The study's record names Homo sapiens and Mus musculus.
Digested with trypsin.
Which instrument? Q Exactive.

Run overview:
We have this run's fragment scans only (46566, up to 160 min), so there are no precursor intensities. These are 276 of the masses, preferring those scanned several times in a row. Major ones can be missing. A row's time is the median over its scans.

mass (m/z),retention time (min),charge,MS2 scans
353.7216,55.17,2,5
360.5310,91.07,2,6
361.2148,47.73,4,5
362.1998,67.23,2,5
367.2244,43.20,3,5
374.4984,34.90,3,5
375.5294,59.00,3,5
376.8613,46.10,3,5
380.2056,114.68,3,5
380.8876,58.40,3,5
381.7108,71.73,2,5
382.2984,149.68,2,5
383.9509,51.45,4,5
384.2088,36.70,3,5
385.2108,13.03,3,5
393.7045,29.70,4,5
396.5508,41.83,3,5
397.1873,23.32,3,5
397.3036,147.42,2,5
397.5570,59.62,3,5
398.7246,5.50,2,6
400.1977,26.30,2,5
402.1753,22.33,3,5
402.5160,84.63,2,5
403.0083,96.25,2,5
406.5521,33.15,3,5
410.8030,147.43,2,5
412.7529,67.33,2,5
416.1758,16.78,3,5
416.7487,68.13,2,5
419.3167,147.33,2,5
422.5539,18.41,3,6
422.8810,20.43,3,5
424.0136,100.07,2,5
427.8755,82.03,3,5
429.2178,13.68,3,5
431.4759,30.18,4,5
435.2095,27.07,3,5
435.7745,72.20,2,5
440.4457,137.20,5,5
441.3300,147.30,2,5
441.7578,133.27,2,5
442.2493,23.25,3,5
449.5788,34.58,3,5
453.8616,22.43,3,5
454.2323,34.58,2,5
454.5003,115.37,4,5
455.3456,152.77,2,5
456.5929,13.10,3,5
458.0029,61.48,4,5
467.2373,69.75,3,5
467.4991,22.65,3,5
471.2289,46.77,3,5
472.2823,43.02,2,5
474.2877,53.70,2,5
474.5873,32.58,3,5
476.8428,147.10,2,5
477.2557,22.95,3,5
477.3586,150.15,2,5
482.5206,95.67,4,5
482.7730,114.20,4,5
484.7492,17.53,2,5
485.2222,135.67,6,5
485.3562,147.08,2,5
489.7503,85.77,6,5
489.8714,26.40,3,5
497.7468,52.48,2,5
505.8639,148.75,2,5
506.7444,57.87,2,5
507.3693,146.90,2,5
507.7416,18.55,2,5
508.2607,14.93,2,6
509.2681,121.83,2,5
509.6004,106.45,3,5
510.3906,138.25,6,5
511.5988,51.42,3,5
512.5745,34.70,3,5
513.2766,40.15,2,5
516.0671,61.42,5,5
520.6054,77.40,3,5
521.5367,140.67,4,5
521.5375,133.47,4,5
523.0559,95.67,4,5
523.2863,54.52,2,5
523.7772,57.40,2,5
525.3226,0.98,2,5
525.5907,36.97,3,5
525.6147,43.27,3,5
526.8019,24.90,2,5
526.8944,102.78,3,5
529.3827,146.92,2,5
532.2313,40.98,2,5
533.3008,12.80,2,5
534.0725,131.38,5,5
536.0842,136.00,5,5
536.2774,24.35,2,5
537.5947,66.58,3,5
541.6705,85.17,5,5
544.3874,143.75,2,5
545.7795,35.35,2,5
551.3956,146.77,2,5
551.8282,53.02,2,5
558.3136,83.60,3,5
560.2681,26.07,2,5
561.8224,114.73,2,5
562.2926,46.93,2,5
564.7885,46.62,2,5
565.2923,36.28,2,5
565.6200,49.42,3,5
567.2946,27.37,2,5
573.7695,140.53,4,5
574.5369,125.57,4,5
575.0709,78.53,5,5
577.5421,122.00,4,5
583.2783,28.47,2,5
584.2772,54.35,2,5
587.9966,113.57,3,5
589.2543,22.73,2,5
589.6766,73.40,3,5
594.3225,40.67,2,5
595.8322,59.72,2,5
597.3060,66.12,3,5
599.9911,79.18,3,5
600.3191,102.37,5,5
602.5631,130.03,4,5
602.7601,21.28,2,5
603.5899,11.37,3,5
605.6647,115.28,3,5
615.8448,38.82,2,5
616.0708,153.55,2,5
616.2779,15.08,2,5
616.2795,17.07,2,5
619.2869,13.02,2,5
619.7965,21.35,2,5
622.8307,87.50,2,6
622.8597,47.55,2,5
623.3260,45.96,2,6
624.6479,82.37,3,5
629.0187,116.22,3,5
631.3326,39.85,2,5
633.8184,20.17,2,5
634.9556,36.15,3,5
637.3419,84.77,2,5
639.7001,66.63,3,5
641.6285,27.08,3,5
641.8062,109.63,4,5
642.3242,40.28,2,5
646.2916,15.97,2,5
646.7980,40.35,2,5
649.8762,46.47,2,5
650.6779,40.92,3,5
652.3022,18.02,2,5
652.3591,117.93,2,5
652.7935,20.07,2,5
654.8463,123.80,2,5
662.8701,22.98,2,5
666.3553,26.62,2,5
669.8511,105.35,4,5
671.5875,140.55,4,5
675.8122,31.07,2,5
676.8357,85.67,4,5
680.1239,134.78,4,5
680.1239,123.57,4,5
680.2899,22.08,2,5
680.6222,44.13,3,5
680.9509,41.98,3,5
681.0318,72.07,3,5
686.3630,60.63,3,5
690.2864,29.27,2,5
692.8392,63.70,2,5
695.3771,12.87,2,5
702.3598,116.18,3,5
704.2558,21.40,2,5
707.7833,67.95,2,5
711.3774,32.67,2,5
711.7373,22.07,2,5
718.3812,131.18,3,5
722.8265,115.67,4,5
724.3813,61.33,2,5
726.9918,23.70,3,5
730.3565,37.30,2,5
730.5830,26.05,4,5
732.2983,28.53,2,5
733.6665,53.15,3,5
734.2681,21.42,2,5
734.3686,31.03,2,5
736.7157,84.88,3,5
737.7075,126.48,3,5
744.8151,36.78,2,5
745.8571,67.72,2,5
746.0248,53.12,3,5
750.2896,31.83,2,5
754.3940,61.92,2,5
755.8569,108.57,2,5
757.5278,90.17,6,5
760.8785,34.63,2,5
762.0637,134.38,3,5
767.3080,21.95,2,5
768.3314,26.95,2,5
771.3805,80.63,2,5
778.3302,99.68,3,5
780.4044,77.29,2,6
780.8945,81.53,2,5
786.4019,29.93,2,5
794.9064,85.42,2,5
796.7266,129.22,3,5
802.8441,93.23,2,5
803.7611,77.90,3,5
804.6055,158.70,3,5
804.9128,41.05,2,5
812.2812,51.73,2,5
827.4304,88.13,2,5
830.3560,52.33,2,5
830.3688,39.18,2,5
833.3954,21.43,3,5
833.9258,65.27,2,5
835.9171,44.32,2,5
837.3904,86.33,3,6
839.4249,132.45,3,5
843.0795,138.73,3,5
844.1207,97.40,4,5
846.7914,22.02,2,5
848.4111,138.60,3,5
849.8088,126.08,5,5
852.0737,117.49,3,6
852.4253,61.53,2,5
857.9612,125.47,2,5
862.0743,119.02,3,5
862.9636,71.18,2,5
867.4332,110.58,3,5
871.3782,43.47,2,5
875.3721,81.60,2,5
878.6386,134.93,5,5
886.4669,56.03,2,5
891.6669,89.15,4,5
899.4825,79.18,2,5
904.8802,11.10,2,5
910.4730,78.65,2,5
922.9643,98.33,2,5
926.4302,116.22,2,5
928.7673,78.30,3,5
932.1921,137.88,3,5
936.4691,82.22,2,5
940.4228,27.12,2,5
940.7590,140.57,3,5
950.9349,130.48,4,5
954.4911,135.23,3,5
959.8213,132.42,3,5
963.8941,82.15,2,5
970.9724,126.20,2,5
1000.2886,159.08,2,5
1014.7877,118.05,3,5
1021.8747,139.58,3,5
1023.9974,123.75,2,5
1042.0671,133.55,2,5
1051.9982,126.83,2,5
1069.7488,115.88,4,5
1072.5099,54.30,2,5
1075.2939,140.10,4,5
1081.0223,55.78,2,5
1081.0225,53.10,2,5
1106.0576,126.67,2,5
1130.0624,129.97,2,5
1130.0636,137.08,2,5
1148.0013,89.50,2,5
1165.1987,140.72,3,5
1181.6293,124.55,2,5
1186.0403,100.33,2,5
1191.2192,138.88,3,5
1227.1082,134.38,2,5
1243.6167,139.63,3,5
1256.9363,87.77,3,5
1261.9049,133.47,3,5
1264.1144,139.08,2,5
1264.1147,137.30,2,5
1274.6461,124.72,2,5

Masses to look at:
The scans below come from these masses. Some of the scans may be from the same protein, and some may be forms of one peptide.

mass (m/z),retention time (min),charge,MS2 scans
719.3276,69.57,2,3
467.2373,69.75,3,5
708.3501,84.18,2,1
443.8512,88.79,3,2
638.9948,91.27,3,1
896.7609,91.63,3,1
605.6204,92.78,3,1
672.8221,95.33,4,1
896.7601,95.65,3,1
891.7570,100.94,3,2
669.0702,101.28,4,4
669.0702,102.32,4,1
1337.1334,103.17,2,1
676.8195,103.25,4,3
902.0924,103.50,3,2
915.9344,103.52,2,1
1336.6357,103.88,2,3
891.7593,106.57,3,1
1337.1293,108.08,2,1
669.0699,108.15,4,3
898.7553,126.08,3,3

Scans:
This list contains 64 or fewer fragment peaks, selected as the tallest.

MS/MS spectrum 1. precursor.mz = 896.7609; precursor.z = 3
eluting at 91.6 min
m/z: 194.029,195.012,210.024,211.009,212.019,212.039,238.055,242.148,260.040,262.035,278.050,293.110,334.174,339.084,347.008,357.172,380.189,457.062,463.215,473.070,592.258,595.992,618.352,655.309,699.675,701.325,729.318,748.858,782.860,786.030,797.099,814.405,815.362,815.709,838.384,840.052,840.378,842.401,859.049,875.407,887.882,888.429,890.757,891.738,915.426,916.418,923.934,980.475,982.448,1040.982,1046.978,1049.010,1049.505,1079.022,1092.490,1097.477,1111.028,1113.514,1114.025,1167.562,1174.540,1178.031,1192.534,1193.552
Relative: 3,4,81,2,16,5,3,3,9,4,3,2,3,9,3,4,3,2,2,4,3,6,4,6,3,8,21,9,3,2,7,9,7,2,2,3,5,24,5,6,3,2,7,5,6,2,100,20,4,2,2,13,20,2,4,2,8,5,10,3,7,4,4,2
Ranked matches:
- LGYEEHIPGQTRDW[+15.9949]NEELQTTR	long shot
Source protein: Clustered mitochondria protein homolog (Cluh, Q5SW19, Mus musculus), if the peptide is right
Identified fragments:
- 923.934: y15 2+
- 842.401: b7
- 729.318: b6
- 1049.505: y17 2+ iso1
- 980.475: y16 2+
- 1049.010: y17 2+
- 1114.025: y18 2+ iso1
- 814.405: a7
- 748.858: b13 2+
- 701.325: a6
- 1174.540: y9-H2O
- 890.757: prec-H2O 3+
- 915.426: y15-NH3 2+
- 875.407: y14 2+
- 655.309: int. PGQTRD
- 1113.514: y18 2+
- 1092.490: b18 2+
- 1178.031: y19 2+
- 618.352: y5
- 782.860: y12 2+
- 242.148: int. LQ
- 592.258: b5
- 840.052: y20 3+
- 380.189: int. EHI
- 334.174: b3
- 838.384: y13-NH3 2+
- 463.215: b4
- 293.110: int. YE

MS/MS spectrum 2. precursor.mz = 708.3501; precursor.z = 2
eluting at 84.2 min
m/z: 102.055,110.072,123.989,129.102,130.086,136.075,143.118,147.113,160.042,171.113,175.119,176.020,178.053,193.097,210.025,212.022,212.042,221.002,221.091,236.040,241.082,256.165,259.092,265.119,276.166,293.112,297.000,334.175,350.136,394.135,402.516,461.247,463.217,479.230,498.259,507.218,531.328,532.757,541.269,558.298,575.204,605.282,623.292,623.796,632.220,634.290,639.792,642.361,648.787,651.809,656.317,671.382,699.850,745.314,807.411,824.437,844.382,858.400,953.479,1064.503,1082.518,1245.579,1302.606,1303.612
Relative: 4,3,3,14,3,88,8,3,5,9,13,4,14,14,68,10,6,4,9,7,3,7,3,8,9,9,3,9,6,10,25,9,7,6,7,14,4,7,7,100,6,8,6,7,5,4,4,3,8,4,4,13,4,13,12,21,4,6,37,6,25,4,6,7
Ranked matches:
- LGYEEH[+15.9949]IPGQTR	very likely
Source protein: Clustered mitochondria protein homolog (Cluh, Q5SW19, Mus musculus)
Identified fragments:
- 558.298: y5
- 136.075: Y immonium
- 953.479: y8
- 1082.518: y9
- 824.437: y7
- 193.097: int. GY-CO
- 671.382: y6
- 175.119: y1
- 745.314: b6
- 807.411: y7-NH3
- 293.112: int. YE
- 171.113: b2
- 221.091: int. GY
- 461.247: y4
- 334.175: b3
- 276.166: y2
- 265.119: int. YE-CO
- 143.118: a2
- 623.796: y10 2+ iso1
- 541.269: y5-NH3
- 532.757: y9-H2O 2+
- 1303.612: y11 iso1
- 463.217: b4
- 1302.606: y11
- 350.136: int. GYE
- 1064.503: y9-H2O
- 858.400: b7
- 623.292: y10 2+
- 651.809: y11 2+
- 102.055: E immonium
- 1245.579: y10
- 110.072: H immonium
- 241.082: int. EE-H2O
- 259.092: int. EE

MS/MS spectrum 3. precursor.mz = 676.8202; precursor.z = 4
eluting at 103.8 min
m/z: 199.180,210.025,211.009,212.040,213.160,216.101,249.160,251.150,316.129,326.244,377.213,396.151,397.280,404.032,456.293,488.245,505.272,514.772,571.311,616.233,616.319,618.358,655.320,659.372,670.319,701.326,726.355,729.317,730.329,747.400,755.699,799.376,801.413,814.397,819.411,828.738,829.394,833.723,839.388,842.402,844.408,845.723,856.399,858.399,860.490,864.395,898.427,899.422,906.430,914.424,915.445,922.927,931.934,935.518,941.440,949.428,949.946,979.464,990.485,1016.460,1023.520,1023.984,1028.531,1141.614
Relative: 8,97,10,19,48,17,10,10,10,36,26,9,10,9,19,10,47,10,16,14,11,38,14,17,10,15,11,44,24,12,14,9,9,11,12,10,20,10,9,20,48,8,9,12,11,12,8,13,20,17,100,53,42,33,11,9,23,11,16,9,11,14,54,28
Ranked matches:
- LGYEEHIPGQTRDW[+31.9898]NEELQTTR	long shot
Source protein: Clustered mitochondria protein homolog (Cluh, Q5SW19, Mus musculus), if the peptide is right
Identified fragments:
- 922.927: y15-H2O 2+
- 505.272: y4
- 729.317: b6
- 931.934: y15 2+
- 618.358: y5
- 377.213: y3
- 842.402: b7
- 990.485: y8
- 701.326: a6
- 655.320: int. PGQTRD
- 864.395: y21 3+
- 747.400: y6
- 979.464: y16-H2O 2+
- 488.245: y4-NH3
- 396.151: int. EEH

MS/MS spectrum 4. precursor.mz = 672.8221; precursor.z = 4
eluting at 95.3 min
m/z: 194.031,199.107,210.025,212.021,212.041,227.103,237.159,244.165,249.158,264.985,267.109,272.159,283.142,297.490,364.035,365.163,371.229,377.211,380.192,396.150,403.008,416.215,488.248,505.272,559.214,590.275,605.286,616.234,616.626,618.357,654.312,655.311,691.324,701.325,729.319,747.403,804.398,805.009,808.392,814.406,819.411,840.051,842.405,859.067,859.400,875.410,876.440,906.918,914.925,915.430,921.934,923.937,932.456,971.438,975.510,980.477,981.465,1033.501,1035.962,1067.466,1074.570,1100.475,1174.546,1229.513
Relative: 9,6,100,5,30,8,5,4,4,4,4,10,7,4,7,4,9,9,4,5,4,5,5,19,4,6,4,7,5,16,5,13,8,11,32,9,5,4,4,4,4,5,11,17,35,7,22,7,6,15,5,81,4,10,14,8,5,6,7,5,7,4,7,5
Ranked matches:
- LGYEEHIPGQTRDW[+15.9949]NEELQTTR	long shot
- LGYEEHIP[+15.9949]GQTRDWNEELQTTR	long shot
Too few site-determining ions to place the modification firmly.
Source protein: Clustered mitochondria protein homolog (Cluh, Q5SW19, Mus musculus), if the peptide is right
Identified fragments, assuming the first:
- 923.937: y15 2+
- 859.400: y21 3+ iso1
- 729.319: b6
- 876.440: y7
- 505.272: y4
- 859.067: y21 3+
- 618.357: y5
- 915.430: y15-NH3 2+
- 655.311: int. PGQTRD
- 701.325: a6
- 842.405: b7
- 971.438: b16 2+
- 747.403: y6
- 377.211: y3
- 980.477: y16 2+
- 283.142: int. PGQ
- 875.410: y14 2+
- 1174.546: y9-H2O
- 906.918: b15 2+
- 1035.962: b17 2+
- 914.925: y15-H2O 2+
- 488.248: y4-NH3
- 840.051: y20 3+
- 396.150: int. EEH
- 380.192: int. EHI
- 267.109: int. EH
- 814.406: a7
- 365.163: b6 2+
- 559.214: int. YEEH

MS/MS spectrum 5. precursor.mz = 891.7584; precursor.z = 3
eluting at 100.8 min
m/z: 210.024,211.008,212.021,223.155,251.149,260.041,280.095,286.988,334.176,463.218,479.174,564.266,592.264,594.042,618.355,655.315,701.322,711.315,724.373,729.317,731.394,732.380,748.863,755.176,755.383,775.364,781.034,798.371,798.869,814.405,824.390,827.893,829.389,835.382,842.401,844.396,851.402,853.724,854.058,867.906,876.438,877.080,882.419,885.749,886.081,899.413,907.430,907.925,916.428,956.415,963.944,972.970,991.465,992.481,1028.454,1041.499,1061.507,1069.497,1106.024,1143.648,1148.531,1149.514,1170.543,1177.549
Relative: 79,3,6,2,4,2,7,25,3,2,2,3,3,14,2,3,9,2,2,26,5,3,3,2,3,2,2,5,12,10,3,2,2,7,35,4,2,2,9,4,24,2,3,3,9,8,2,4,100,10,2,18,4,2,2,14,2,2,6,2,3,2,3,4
Ranked matches:
- LGYEEHIPGQTRDWN[+0.9840]EELQTTR	near certain
Source protein: Clustered mitochondria protein homolog (Cluh, Q5SW19, Mus musculus)
Identified fragments:
- 916.428: y15 2+
- 842.401: b7
- 729.317: b6
- 876.438: y7
- 972.970: y16 2+
- 1041.499: y17 2+
- 814.405: a7
- 854.058: y21 3+
- 701.322: a6
- 886.081: prec-NH3 3+
- 899.413: b15 2+
- 1106.024: y18 2+
- 907.925: y15-NH3 2+
- 991.465: y8
- 1177.549: y9
- 867.906: y14 2+
- 251.149: int. HI
- 655.315: int. PGQTRD
- 885.749: prec-H2O 3+
- 592.264: b5
- 748.863: b13 2+
- 824.390: b7-H2O
- 334.176: b3
- 1170.543: y19 2+
- 564.266: a5
- 223.155: int. HI-CO
- 711.315: b6-H2O
- 775.364: y12 2+
- 1028.454: b17 2+
- 463.218: b4
- 618.355: y5
- 479.174: int. GYEE
- 963.944: b16 2+
- 907.430: y15-H2O 2+

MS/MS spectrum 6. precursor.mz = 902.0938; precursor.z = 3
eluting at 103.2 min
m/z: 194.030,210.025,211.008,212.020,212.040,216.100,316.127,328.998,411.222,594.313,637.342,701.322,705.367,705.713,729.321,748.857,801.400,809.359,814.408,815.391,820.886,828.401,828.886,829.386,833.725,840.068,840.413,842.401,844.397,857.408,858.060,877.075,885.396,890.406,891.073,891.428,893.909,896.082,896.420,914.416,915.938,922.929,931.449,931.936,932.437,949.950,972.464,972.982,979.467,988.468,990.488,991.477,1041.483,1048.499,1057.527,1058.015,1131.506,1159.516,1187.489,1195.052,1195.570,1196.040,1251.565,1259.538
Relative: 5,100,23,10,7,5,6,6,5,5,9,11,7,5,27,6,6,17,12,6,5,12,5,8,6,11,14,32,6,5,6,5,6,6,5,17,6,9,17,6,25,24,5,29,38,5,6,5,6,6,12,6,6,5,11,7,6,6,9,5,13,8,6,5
Ranked matches:
- LGYEEHIPGQTRDW[+31.9898]NEELQTTR	toss-up
Source protein: Clustered mitochondria protein homolog (Cluh, Q5SW19, Mus musculus), if the peptide is right
Identified fragments:
- 932.437: y15 2+ iso1
- 842.401: b7
- 931.936: y15 2+
- 729.321: b6
- 922.929: y15-H2O 2+
- 896.420: prec-NH3 3+
- 814.408: a7
- 990.488: y8
- 701.322: a6
- 896.082: prec-H2O 3+
- 988.468: y16 2+
- 972.464: y8-H2O
- 748.857: b13 2+
- 979.467: y16-H2O 2+
- 1048.499: y17-NH3 2+

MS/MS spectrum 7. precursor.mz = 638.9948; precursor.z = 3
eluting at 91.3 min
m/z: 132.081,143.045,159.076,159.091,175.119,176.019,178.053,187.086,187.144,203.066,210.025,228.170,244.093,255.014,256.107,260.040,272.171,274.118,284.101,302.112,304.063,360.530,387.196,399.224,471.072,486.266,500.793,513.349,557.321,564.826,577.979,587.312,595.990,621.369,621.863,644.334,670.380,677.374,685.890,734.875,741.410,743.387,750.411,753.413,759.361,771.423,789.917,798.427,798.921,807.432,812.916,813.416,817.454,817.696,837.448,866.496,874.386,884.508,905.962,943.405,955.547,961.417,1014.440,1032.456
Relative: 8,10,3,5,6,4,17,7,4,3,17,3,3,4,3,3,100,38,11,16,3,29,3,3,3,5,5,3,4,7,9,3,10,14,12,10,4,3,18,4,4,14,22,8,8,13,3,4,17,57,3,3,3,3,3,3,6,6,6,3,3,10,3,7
Ranked matches:
- DWNEELQTTRELPRK	near certain
Source protein: Clustered mitochondria protein homolog (Cluh, Q5SW19, Mus musculus)
Identified fragments:
- 807.432: y13 2+
- 274.118: a2
- 750.411: y12 2+
- 685.890: y11 2+
- 798.921: y13-NH3 2+
- 302.112: b2
- 621.369: y10 2+
- 284.101: b2-H2O
- 564.826: y9 2+
- 159.091: W immonium
- 500.793: y8 2+
- 741.410: y12-H2O 2+
- 798.427: y13-H2O 2+
- 387.196: int. TRE
- 677.374: y11-NH3 2+
- 513.349: y4

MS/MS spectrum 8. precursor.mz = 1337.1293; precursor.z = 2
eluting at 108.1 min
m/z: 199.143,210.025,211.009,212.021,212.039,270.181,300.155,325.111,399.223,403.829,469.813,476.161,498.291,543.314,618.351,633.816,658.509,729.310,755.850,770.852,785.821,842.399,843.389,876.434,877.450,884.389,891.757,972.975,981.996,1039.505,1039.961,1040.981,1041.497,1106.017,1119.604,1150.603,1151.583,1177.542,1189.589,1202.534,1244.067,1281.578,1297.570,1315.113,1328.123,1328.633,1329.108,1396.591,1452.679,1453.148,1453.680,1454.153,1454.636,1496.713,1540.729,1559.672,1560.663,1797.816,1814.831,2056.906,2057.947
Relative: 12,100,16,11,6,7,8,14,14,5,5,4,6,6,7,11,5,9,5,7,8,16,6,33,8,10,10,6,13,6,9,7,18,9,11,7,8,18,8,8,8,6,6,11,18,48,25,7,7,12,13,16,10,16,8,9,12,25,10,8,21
The same neutral mass as scan 5, in a different charge state, but 7 min later. Recurring here: that scan's b6, b7, y5, y7, y9, y16 2+, y17 2+ and y18 2+.
Ranked matches:
- LGYEEHIPGQTRDWN[+0.9840]EELQTTR	very likely
Source protein: Clustered mitochondria protein homolog (Cluh, Q5SW19, Mus musculus)
Identified fragments:
- 1328.633: prec-NH3 2+
- 876.434: y7
- 1797.816: b15
- 1177.542: y9
- 1041.497: y17 2+
- 1328.123: prec-H2O 2+
- 1496.713: b13
- 842.399: b7
- 1814.831: y15-NH3
- 1106.017: y18 2+
- 729.310: b6
- 618.351: y5
- 972.975: y16 2+

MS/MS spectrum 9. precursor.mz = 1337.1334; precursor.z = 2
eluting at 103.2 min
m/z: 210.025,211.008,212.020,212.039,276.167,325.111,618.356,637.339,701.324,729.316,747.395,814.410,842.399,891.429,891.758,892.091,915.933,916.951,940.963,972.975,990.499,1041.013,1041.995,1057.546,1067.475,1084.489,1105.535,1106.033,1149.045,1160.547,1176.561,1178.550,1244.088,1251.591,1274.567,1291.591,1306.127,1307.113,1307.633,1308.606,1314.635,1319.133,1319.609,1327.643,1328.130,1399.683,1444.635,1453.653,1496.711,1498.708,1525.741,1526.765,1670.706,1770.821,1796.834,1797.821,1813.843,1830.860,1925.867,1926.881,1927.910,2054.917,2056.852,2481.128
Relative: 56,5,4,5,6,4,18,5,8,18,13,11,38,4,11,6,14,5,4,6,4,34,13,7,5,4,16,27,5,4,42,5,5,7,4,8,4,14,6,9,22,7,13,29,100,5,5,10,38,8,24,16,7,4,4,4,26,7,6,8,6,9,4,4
Ranked matches:
- LGYEEHIPGQTRDWNEELQTTR picked at isotope +1	very likely
Source protein: Clustered mitochondria protein homolog (Cluh, Q5SW19, Mus musculus)
Identified fragments:
- 1328.130: prec-NH3 2+
- 1176.561: y9
- 1496.711: b13
- 842.399: b7
- 1041.013: y17 2+
- 1327.643: prec-H2O 2+
- 1106.033: y18 2+ iso1
- 1813.843: y15-NH3
- 618.356: y5
- 729.316: b6
- 1105.535: y18 2+
- 915.933: y15 2+
- 747.395: y6
- 814.410: a7
- 2054.917: b17
- 701.324: a6
- 1926.881: b16 iso1
- 1291.591: y10
- 1251.591: y20 2+
- 1830.860: y15
- 276.167: y2
- 1925.867: b16
- 2481.128: b21-NH3
- 990.499: y8
- 1274.567: y10-NH3
- 1084.489: b18 2+
- 1796.834: b15

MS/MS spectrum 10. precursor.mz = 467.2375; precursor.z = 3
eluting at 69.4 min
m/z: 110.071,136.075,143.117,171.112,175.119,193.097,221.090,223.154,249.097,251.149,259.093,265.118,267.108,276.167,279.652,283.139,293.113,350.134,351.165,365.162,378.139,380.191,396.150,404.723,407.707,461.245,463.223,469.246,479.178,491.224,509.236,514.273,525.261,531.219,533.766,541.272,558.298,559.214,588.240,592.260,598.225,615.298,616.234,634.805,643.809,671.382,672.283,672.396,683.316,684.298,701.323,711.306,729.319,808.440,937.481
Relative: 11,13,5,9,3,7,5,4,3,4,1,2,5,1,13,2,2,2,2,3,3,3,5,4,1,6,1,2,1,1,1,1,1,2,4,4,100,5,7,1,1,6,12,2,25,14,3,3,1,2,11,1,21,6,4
Against scan 2, the neutral mass is about 15.99 Da lighter. The peaks in common include scan 2's b2, y1, y2, y4, y5 and y6. Shifted by that mass, divided by the ion's charge: that scan's b6 to 729.319, y7 to 808.440, y8 to 937.481, y10 2+ to 615.298, y11 2+ to 643.809.
Ranked matches:
- LGYEEHIPGQTR	near certain
Source protein: Clustered mitochondria protein homolog (Cluh, Q5SW19, Mus musculus)
Identified fragments:
- 558.298: y5
- 643.809: y11 2+
- 729.319: b6
- 671.382: y6
- 279.652: y5 2+
- 136.075: Y immonium
- 110.071: H immonium
- 701.323: a6
- 171.112: b2
- 193.097: int. GY-CO
- 461.245: y4
- 808.440: y7
- 615.298: y10 2+
- 267.108: int. EH
- 559.214: int. YEEH
- 221.090: int. GY
- 143.117: a2
- 396.150: int. EEH
- 251.149: int. HI
- 541.272: y5-NH3
- 533.766: y9 2+
- 404.723: y7 2+
- 937.481: y8
- 223.154: int. HI-CO
- 380.191: int. EHI
- 365.162: b6 2+
- 378.139: int. EEH-H2O
- 175.119: y1
- 249.097: int. EH-H2O
- 293.113: int. YE
- 350.134: int. GYE
- 469.246: y8 2+
- 283.139: int. PGQ
- 265.118: int. YE-CO
- 634.805: y11-H2O 2+
- 509.236: int. EEHI
- 276.167: y2
- 259.093: int. EE
- 711.306: b6-H2O
- 592.260: b5
- 479.178: int. GYEE

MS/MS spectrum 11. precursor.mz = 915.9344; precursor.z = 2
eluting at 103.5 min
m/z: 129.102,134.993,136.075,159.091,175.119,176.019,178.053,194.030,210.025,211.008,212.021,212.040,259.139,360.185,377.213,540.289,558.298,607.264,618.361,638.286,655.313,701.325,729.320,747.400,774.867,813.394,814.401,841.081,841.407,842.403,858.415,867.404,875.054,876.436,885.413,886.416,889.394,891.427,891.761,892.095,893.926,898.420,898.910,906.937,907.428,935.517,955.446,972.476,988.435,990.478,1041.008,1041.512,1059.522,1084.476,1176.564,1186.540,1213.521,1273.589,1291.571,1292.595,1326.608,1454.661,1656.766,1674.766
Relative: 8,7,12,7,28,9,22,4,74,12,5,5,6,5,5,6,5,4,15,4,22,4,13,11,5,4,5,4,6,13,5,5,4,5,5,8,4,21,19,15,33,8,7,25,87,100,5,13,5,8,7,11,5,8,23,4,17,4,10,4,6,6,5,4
Relative to scan 8, this peptide measures about 842.39 Da lighter. Shared peaks include that scan's y5 and y7. Shifted by that mass: scan 8's b15 to 955.446 (b8 here).
Ranked matches:
- PGQTRDWNEELQTTR	very likely
Source protein: Clustered mitochondria protein homolog (Cluh, Q5SW19, Mus musculus)
Identified fragments:
- 907.428: prec-NH3 2+
- 175.119: y1
- 906.937: prec-H2O 2+
- 1176.564: y9
- 655.313: b6
- 1213.521: b10
- 618.361: y5
- 972.476: y8-H2O
- 747.400: y6
- 1291.571: y10
- 990.478: y8
- 1084.476: b9
- 159.091: W immonium
- 1454.661: b12
- 1326.608: b11
- 841.407: b7
- 259.139: y2-NH3
- 540.289: b5
- 955.446: b8
- 774.867: y12 2+
- 360.185: y3-NH3
- 867.404: y14 2+
- 858.415: y7-H2O
- 876.436: y7
- 1656.766: b14
- 377.213: y3
- 638.286: b6-NH3
- 1273.589: y10-H2O
- 813.394: a7
- 607.264: b10 2+

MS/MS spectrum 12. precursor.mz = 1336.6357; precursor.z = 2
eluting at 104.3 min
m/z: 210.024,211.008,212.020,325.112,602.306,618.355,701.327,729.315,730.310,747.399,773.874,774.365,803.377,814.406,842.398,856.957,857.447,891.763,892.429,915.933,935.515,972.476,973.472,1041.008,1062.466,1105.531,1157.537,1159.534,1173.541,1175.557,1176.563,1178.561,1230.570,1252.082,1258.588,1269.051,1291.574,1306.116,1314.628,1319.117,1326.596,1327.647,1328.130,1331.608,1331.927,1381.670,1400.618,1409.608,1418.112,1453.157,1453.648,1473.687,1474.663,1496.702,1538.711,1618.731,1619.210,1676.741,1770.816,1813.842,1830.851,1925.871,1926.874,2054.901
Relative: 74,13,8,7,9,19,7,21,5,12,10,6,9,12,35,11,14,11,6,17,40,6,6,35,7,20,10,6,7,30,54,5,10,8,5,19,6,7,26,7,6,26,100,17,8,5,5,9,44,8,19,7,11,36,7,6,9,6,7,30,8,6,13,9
Against scan 8, this peptide measures about 0.99 Da lighter. The peaks in common include that scan's b6, b7, b13 and y5. Moved by the same mass, divided by the ion's charge: scan 8's y9 to 1176.563, y16 2+ to 972.476, y17 2+ to 1041.008, y18 2+ to 1105.531.
Ranked matches:
- LGYEEHIPGQTRDWNEELQTTR	very likely
Source protein: Clustered mitochondria protein homolog (Cluh, Q5SW19, Mus musculus)
Identified fragments:
- 1328.130: prec-NH3 2+
- 1176.563: y9
- 1496.702: b13
- 1041.008: y17 2+
- 842.398: b7
- 1813.842: y15-NH3
- 1327.647: prec-H2O 2+
- 729.315: b6
- 1105.531: y18 2+
- 618.355: y5
- 915.933: y15 2+
- 1926.874: b16 iso1
- 747.399: y6
- 814.406: a7
- 2054.901: b17
- 1830.851: y15
- 1291.574: y10
- 1925.871: b16
- 973.472: y8-NH3
- 972.476: y16 2+
- 1159.534: y9-NH3
- 1381.670: b12

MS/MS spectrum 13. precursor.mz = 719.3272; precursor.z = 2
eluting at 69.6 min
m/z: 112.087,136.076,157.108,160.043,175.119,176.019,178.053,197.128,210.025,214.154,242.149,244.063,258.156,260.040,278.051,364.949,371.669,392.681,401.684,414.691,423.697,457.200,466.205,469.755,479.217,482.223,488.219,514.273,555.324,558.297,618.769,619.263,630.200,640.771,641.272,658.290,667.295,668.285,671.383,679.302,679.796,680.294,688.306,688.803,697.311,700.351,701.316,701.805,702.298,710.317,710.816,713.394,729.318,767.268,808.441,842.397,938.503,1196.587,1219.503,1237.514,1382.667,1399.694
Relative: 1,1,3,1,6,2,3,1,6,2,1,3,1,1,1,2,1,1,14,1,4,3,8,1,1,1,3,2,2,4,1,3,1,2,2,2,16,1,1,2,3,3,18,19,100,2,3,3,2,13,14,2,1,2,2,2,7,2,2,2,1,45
Ranked matches:
- LGYEEHIPGQTR with a calcium ion in place of two protons (+37.947 Da); the site is not settled	toss-up
Source protein: Clustered mitochondria protein homolog (Cluh, Q5SW19, Mus musculus), if the peptide is right
Identified fragments:
- 710.816: prec-NH3 2+
- 710.317: prec-H2O 2+
- 175.119: y1
- 558.297: y5
- 157.108: y1-H2O
- 767.268: b6
- 808.441: y7
- 112.087: R-NH3 immonium
- 136.076: Y immonium
- 258.156: y2-H2O
- 671.383: y6

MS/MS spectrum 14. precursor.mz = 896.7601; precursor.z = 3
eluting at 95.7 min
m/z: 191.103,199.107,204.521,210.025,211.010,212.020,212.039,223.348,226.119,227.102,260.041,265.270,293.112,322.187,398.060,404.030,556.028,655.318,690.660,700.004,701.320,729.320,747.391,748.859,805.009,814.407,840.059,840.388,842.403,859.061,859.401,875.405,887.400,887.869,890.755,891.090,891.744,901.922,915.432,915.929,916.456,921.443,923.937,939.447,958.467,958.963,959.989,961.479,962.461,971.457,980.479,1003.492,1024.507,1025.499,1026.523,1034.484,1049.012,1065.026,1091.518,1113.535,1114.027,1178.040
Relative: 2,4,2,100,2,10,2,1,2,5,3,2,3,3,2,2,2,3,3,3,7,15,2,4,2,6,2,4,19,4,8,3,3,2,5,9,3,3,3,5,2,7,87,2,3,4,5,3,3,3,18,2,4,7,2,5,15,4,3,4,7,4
Ranked matches:
- LGYEEHIPGQTRDW[+15.9949]NEELQTTR	long shot
Source protein: Clustered mitochondria protein homolog (Cluh, Q5SW19, Mus musculus), if the peptide is right
Identified fragments:
- 923.937: y15 2+
- 842.403: b7
- 980.479: y16 2+
- 1049.012: y17 2+
- 729.320: b6
- 891.090: prec-NH3 3+
- 859.401: y7-NH3
- 1114.027: y18 2+ iso1
- 701.320: a6
- 921.443: b8-H2O
- 814.407: a7
- 915.929: y15-NH3 2+ iso1
- 890.755: prec-H2O 3+
- 840.388: y20 3+ iso1
- 859.061: y21 3+
- 1178.040: y19 2+
- 748.859: b13 2+
- 1113.535: y18 2+
- 971.457: b16 2+
- 655.318: int. PGQTRD
- 875.405: y14 2+
- 915.432: y15-NH3 2+
- 293.112: int. YE
- 939.447: b8
- 840.059: y20 3+
- 747.391: y6

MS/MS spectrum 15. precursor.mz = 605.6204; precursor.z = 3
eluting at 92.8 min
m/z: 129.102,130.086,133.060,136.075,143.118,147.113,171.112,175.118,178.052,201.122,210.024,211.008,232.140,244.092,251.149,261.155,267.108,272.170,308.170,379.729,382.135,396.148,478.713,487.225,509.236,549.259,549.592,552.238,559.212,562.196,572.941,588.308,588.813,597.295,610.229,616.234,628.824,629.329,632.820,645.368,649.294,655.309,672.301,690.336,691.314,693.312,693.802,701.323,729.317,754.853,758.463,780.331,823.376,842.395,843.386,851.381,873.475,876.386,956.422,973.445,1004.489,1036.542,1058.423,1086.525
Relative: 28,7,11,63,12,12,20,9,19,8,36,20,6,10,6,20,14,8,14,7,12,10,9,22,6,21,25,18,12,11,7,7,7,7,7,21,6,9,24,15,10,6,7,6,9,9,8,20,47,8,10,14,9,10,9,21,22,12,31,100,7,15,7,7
Compared with scan 10, the neutral mass is about 415.15 Da heavier. The peaks in common include that scan's b2 and b6. Moved by the same mass, divided by the ion's charge: that scan's y2 to 691.314 (y5 here), y4 to 876.386 (y7 here), y5 to 973.445 (y8 here), y5 2+ to 487.225 (y8 2+ here), y6 to 1086.525 (y9 here).
Ranked matches:
- LGYEEHIPGQTRDWN	near certain
Source protein: Clustered mitochondria protein homolog (Cluh, Q5SW19, Mus musculus)
Identified fragments:
- 973.445: y8
- 136.075: Y immonium
- 729.317: b6
- 956.422: y8-NH3
- 487.225: y8 2+
- 851.381: y14 2+
- 701.323: a6
- 171.112: b2
- 143.118: a2
- 559.212: int. YEEH
- 876.386: y7
- 133.060: y1
- 842.395: b7
- 396.148: int. EEH
- 478.713: y8-NH3 2+
- 691.314: y5
- 1086.525: y9
- 655.309: int. PGQTRD
- 509.236: int. EEHI

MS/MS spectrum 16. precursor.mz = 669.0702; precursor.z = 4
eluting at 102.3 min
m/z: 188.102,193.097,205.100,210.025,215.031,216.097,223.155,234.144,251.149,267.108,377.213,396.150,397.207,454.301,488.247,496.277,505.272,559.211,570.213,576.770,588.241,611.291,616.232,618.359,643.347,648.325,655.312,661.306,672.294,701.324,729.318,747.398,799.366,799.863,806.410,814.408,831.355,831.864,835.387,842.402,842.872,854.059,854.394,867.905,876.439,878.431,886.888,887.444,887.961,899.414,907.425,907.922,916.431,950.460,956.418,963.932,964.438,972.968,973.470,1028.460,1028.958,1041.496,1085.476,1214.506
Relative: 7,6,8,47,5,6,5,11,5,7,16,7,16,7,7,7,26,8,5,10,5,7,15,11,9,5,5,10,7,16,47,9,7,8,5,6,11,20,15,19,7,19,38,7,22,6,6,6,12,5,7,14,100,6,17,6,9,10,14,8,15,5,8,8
The same neutral mass as scan 5, in a different charge state, but 2 min later. Shared peaks include that scan's b17 2+, y5, y7, y14 2+, y15 2+, y16 2+, y17 2+ and y21 3+.
Ranked matches:
- LGYEEHIPGQTRDWN[+0.9840]EELQTTR	toss-up
- LGYEEHIPGQ[+0.9840]TRDWNEELQTTR	long shot
Too few site-determining ions to place the modification firmly.
Source protein: Clustered mitochondria protein homolog (Cluh, Q5SW19, Mus musculus), if the peptide is right
Identified fragments, assuming the first:
- 916.431: y15 2+
- 729.318: b6
- 854.394: y21 3+ iso1
- 505.272: y4
- 876.439: y7
- 854.059: y21 3+
- 842.402: b7
- 377.213: y3
- 701.324: a6
- 1028.958: b17 2+ iso1
- 907.922: y15-NH3 2+
- 973.470: y16 2+ iso1
- 618.359: y5
- 972.968: y16 2+
- 964.438: b16 2+ iso1
- 747.398: y6
- 559.211: int. YEEH
- 1028.460: b17 2+
- 907.425: y15-H2O 2+
- 611.291: y15 3+
- 396.150: int. EEH
- 867.905: y14 2+
- 488.247: y4-NH3
- 267.108: int. EH
- 963.932: b16 2+
- 814.408: a7
- 251.149: int. HI
- 899.414: b15 2+
- 655.312: int. PGQTRD
- 223.155: int. HI-CO
- 1041.496: y17 2+

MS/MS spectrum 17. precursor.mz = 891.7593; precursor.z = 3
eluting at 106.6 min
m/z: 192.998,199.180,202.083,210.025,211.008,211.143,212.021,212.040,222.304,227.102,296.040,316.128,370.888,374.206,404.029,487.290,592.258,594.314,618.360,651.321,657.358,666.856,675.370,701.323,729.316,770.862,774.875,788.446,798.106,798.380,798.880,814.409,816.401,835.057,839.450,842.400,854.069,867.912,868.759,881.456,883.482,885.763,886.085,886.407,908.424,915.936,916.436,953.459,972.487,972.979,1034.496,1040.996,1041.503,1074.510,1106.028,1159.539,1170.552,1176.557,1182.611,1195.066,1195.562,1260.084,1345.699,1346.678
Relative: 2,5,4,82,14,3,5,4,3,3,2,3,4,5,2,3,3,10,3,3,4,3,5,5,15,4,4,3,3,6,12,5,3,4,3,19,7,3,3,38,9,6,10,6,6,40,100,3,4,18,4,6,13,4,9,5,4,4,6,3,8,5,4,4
The same precursor as scan 5, but 6 min later. A modification may sit on another residue here, which would move the fragments between the two sites. Recurring here: scan 5's y5, y14 2+, y15 2+, y16 2+, y17 2+, y18 2+, y19 2+ and y21 3+.
Ranked matches:
- LGYEEHIPGQ[+0.9840]TRDWNEELQTTR	very likely
Source protein: Clustered mitochondria protein homolog (Cluh, Q5SW19, Mus musculus)
Identified fragments:
- 916.436: y15 2+
- 842.400: b7
- 972.979: y16 2+
- 729.316: b6
- 1041.503: y17 2+
- 886.085: prec-NH3 3+
- 1106.028: y18 2+
- 854.069: y21 3+
- 885.763: prec-H2O 3+
- 814.409: a7
- 374.206: y6 2+
- 1159.539: y9-NH3
- 701.323: a6
- 972.487: y8-H2O
- 1176.557: y9
- 774.875: y12 2+
- 1170.552: y19 2+
- 835.057: y20 3+
- 618.360: y5
- 867.912: y14 2+
- 592.258: b5

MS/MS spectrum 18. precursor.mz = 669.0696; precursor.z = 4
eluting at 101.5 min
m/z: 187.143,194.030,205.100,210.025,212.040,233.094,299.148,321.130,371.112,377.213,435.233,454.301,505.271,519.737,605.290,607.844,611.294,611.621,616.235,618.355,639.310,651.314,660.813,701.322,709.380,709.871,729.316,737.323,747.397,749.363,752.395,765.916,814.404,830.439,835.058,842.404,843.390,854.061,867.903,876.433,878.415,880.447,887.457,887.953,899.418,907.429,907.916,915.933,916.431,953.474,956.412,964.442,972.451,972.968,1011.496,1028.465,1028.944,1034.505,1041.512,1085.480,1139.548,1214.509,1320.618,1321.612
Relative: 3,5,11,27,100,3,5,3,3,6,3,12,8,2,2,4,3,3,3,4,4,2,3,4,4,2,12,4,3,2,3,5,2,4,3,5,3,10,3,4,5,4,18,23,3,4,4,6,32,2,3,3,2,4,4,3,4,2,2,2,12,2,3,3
Same neutral mass as scan 5, in a different charge state. Shared peaks include that scan's b17 2+, y5, y7, y14 2+, y15 2+, y16 2+, y17 2+ and y21 3+.
Ranked matches:
- LGYEEHIPGQTRDWN[+0.9840]EELQTTR	toss-up
- LGYEEHIPGQ[+0.9840]TRDWNEELQTTR	long shot
Too few site-determining ions to place the modification firmly.
Source protein: Clustered mitochondria protein homolog (Cluh, Q5SW19, Mus musculus)
Identified fragments, assuming the first:
- 916.431: y15 2+
- 729.316: b6
- 854.061: y21 3+
- 505.271: y4
- 377.213: y3
- 842.404: b7
- 876.433: y7
- 701.322: a6
- 907.429: y15-H2O 2+
- 618.355: y5
- 972.968: y16 2+
- 907.916: y15-NH3 2+
- 747.397: y6
- 964.442: y16-NH3 2+
- 1028.465: b17 2+
- 611.294: y15 3+
- 867.903: y14 2+
- 835.058: y20 3+
- 899.418: b15 2+
- 814.404: a7
- 1041.512: y17 2+

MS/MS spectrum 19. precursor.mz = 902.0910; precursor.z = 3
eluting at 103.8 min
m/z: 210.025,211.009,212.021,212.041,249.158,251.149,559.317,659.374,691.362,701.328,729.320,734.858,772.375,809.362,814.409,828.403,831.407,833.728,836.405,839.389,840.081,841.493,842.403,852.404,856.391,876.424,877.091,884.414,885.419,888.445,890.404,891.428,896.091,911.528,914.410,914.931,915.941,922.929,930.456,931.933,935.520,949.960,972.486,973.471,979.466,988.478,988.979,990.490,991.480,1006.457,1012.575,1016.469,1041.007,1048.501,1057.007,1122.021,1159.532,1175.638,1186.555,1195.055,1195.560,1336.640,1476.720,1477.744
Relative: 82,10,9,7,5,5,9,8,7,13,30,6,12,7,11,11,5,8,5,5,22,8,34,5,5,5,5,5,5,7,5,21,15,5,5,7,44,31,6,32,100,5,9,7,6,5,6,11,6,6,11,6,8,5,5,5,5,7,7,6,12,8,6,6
Ranked matches:
- LGYEEHIPGQTRDW[+31.9898]NEELQTTR	long shot
Source protein: Clustered mitochondria protein homolog (Cluh, Q5SW19, Mus musculus), if the peptide is right
Identified fragments:
- 842.403: b7
- 931.933: y15 2+
- 922.929: y15-H2O 2+
- 729.320: b6
- 896.091: prec-H2O 3+
- 701.328: a6
- 814.409: a7
- 990.490: y8
- 972.486: y8-H2O
- 914.931: b15 2+
- 973.471: y8-NH3
- 988.979: y16 2+ iso1
- 979.466: y16-H2O 2+
- 1048.501: y17-NH3 2+
- 1057.007: y17 2+
- 988.478: y16 2+

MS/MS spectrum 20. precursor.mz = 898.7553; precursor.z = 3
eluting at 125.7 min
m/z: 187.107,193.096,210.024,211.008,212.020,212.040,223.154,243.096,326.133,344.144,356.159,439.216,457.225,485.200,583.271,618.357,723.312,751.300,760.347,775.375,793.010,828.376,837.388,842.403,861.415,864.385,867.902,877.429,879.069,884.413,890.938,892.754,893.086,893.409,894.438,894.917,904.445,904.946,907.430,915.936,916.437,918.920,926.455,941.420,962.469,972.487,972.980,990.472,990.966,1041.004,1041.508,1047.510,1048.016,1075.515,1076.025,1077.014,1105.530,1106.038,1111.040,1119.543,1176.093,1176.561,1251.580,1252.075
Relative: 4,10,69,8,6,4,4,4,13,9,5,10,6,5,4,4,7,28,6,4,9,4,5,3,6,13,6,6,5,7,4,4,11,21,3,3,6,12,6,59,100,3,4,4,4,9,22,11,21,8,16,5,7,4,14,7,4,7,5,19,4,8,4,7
Ranked matches: no confident match

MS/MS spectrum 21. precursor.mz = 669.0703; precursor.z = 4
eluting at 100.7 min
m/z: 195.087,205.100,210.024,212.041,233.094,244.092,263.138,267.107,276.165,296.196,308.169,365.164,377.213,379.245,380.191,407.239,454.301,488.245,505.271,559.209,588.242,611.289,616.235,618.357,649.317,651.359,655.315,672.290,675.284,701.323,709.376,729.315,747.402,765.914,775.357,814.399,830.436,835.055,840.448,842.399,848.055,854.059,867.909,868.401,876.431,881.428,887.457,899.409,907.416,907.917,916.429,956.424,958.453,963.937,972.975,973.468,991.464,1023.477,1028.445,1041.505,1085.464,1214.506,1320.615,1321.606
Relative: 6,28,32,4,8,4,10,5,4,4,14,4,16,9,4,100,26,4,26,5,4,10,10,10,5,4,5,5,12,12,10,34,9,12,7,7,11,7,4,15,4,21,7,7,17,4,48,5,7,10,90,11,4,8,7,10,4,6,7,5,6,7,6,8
Same neutral mass as scan 5, in a different charge state and at about the same time. The peaks in common include scan 5's y7, y8, y12 2+, y14 2+, y15 2+, y16 2+, y17 2+ and y21 3+.
Ranked matches:
- LGYEEHIPGQTRDWN[+0.9840]EELQTTR	very likely
Source protein: Clustered mitochondria protein homolog (Cluh, Q5SW19, Mus musculus)
Identified fragments:
- 916.429: y15 2+
- 729.315: b6
- 505.271: y4
- 854.059: y21 3+
- 876.431: y7
- 377.213: y3
- 842.399: b7
- 701.323: a6
- 618.357: y5
- 973.468: y8-H2O
- 611.289: y15 3+
- 907.917: y15-NH3 2+
- 747.402: y6
- 963.937: b16 2+
- 1028.445: b17 2+
- 907.416: y15-H2O 2+
- 835.055: y20 3+
- 867.909: y14 2+
- 972.975: y16 2+
- 775.357: y12 2+
- 899.409: b15 2+
- 655.315: int. PGQTRD
- 559.209: int. YEEH
- 1041.505: y17 2+
- 267.107: int. EH
- 365.164: b6 2+
- 276.165: y2
- 488.245: y4-NH3
- 991.464: y8
- 380.191: int. EHI

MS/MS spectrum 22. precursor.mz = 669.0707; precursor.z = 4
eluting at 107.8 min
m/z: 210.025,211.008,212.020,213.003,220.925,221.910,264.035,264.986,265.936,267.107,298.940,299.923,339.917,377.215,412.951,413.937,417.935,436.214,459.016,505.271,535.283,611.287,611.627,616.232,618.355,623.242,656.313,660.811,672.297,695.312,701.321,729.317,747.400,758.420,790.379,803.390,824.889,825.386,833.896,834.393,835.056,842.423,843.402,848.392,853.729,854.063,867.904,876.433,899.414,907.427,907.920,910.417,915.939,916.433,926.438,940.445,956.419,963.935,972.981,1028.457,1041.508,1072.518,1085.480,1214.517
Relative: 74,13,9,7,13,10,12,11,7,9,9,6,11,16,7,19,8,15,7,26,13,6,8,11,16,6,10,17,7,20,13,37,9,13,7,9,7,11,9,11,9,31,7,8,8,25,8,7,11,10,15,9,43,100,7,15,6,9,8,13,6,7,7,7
Same neutral mass as scan 5, in a different charge state, but 7 min later. Recurring here: that scan's b17 2+, y5, y7, y14 2+, y15 2+, y16 2+, y17 2+ and y21 3+.
Ranked matches:
- LGYEEHIPGQTRDWN[+0.9840]EELQTTR	likely
- LGYEEHIPGQ[+0.9840]TRDWNEELQTTR	long shot
Too few site-determining ions to place the modification firmly.
Source protein: Clustered mitochondria protein homolog (Cluh, Q5SW19, Mus musculus)
Identified fragments, assuming the first:
- 916.433: y15 2+
- 729.317: b6
- 505.271: y4
- 854.063: y21 3+
- 377.215: y3
- 618.355: y5
- 907.920: y15-NH3 2+
- 1028.457: b17 2+
- 701.321: a6
- 899.414: b15 2+
- 907.427: y15-H2O 2+
- 835.056: y20 3+
- 747.400: y6
- 963.935: b16 2+
- 867.904: y14 2+
- 972.981: y16 2+
- 611.627: y15 3+ iso1
- 876.433: y7
- 611.287: y15 3+
- 1041.508: y17 2+

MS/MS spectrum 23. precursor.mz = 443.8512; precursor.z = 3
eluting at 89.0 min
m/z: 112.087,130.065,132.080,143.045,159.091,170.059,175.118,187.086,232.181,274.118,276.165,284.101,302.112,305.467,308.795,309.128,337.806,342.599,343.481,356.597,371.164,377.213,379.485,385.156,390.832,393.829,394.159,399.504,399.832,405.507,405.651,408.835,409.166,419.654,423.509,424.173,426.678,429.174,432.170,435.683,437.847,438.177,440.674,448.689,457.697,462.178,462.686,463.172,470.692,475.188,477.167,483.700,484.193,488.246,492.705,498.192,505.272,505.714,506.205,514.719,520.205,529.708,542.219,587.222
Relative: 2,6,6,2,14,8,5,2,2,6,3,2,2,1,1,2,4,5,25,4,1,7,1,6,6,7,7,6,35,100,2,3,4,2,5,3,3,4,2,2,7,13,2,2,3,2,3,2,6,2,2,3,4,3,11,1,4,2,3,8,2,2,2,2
Against scan 7, the neutral mass is about 585.43 Da lighter. Shared peaks include scan 7's b2. Shifted by that mass, divided by the ion's charge: that scan's y12 2+ to 457.697 (y7 2+ here), y13 2+ to 514.719 (y8 2+ here).
Ranked matches:
- DWNEELQTTR with a calcium ion in place of two protons (+37.947 Da) (unlocalised)	likely
Source protein: Clustered mitochondria protein homolog (Cluh, Q5SW19, Mus musculus), if the peptide is right
Identified fragments:
- 405.507: y9 3+
- 343.481: y8 3+
- 159.091: W immonium
- 438.177: prec-NH3 3+
- 514.719: y8 2+
- 437.847: prec-H2O 3+
- 377.213: y3
- 274.118: a2
- 175.118: y1
- 505.272: y4
- 506.205: y8-NH3 2+
- 276.165: y2
- 488.246: y4-NH3
- 457.697: y7 2+
- 112.087: R-NH3 immonium
- 448.689: y7-H2O 2+
- 284.101: b2-H2O
- 302.112: b2
- 505.714: y8-H2O 2+
- 305.467: y7 3+

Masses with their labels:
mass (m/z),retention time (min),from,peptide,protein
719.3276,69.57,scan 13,LGYEEHIPGQTR with a calcium ion in place of two protons (+37.947 Da); the site is not settled (only a guess),"Cluh, if the peptide is right"
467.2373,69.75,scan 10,LGYEEHIPGQTR,Cluh
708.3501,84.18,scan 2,LGYEEH[+15.9949]IPGQTR,Cluh
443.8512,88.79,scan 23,DWNEELQTTR with a calcium ion in place of two protons (+37.947 Da); the site is not settled (uncertain),"Cluh, if the peptide is right"
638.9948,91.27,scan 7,DWNEELQTTRELPRK,Cluh
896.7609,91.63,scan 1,LGYEEHIPGQTRDW[+15.9949]NEELQTTR (only a guess),"Cluh, if the peptide is right"
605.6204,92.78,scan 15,LGYEEHIPGQTRDWN,Cluh
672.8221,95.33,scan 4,LGYEEHIPGQTRDW[+15.9949]NEELQTTR (only a guess),"Cluh, if the peptide is right"
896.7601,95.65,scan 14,LGYEEHIPGQTRDW[+15.9949]NEELQTTR (only a guess),"Cluh, if the peptide is right"
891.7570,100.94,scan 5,LGYEEHIPGQTRDWN[+0.9840]EELQTTR,Cluh
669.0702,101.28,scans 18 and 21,LGYEEHIPGQTRDWN[+0.9840]EELQTTR,Cluh
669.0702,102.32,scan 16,LGYEEHIPGQTRDWN[+0.9840]EELQTTR (uncertain),"Cluh, if the peptide is right"
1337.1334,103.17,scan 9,LGYEEHIPGQTRDWNEELQTTR picked at isotope +1,Cluh
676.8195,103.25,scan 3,LGYEEHIPGQTRDW[+31.9898]NEELQTTR (only a guess),"Cluh, if the peptide is right"
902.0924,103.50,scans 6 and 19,LGYEEHIPGQTRDW[+31.9898]NEELQTTR (only a guess),"Cluh, if the peptide is right"
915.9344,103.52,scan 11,PGQTRDWNEELQTTR,Cluh
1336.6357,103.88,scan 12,LGYEEHIPGQTRDWNEELQTTR,Cluh
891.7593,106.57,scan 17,LGYEEHIPGQ[+0.9840]TRDWNEELQTTR,Cluh
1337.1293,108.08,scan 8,LGYEEHIPGQTRDWN[+0.9840]EELQTTR,Cluh
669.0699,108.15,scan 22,LGYEEHIPGQTRDWN[+0.9840]EELQTTR (site uncertain),Cluh
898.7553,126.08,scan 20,unknown,-

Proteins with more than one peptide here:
- Scans 2, 5, 7, 8, 9, 10, 11, 12, 15, 17, 18, 21 and 22: 5 peptides of Clustered mitochondria protein homolog (Cluh, Q5SW19, Mus musculus). These scans cover residues 344-370 of its 1315 residues. Scans 1, 3, 4, 6, 13, 14, 16, 19 and 23 may belong here too.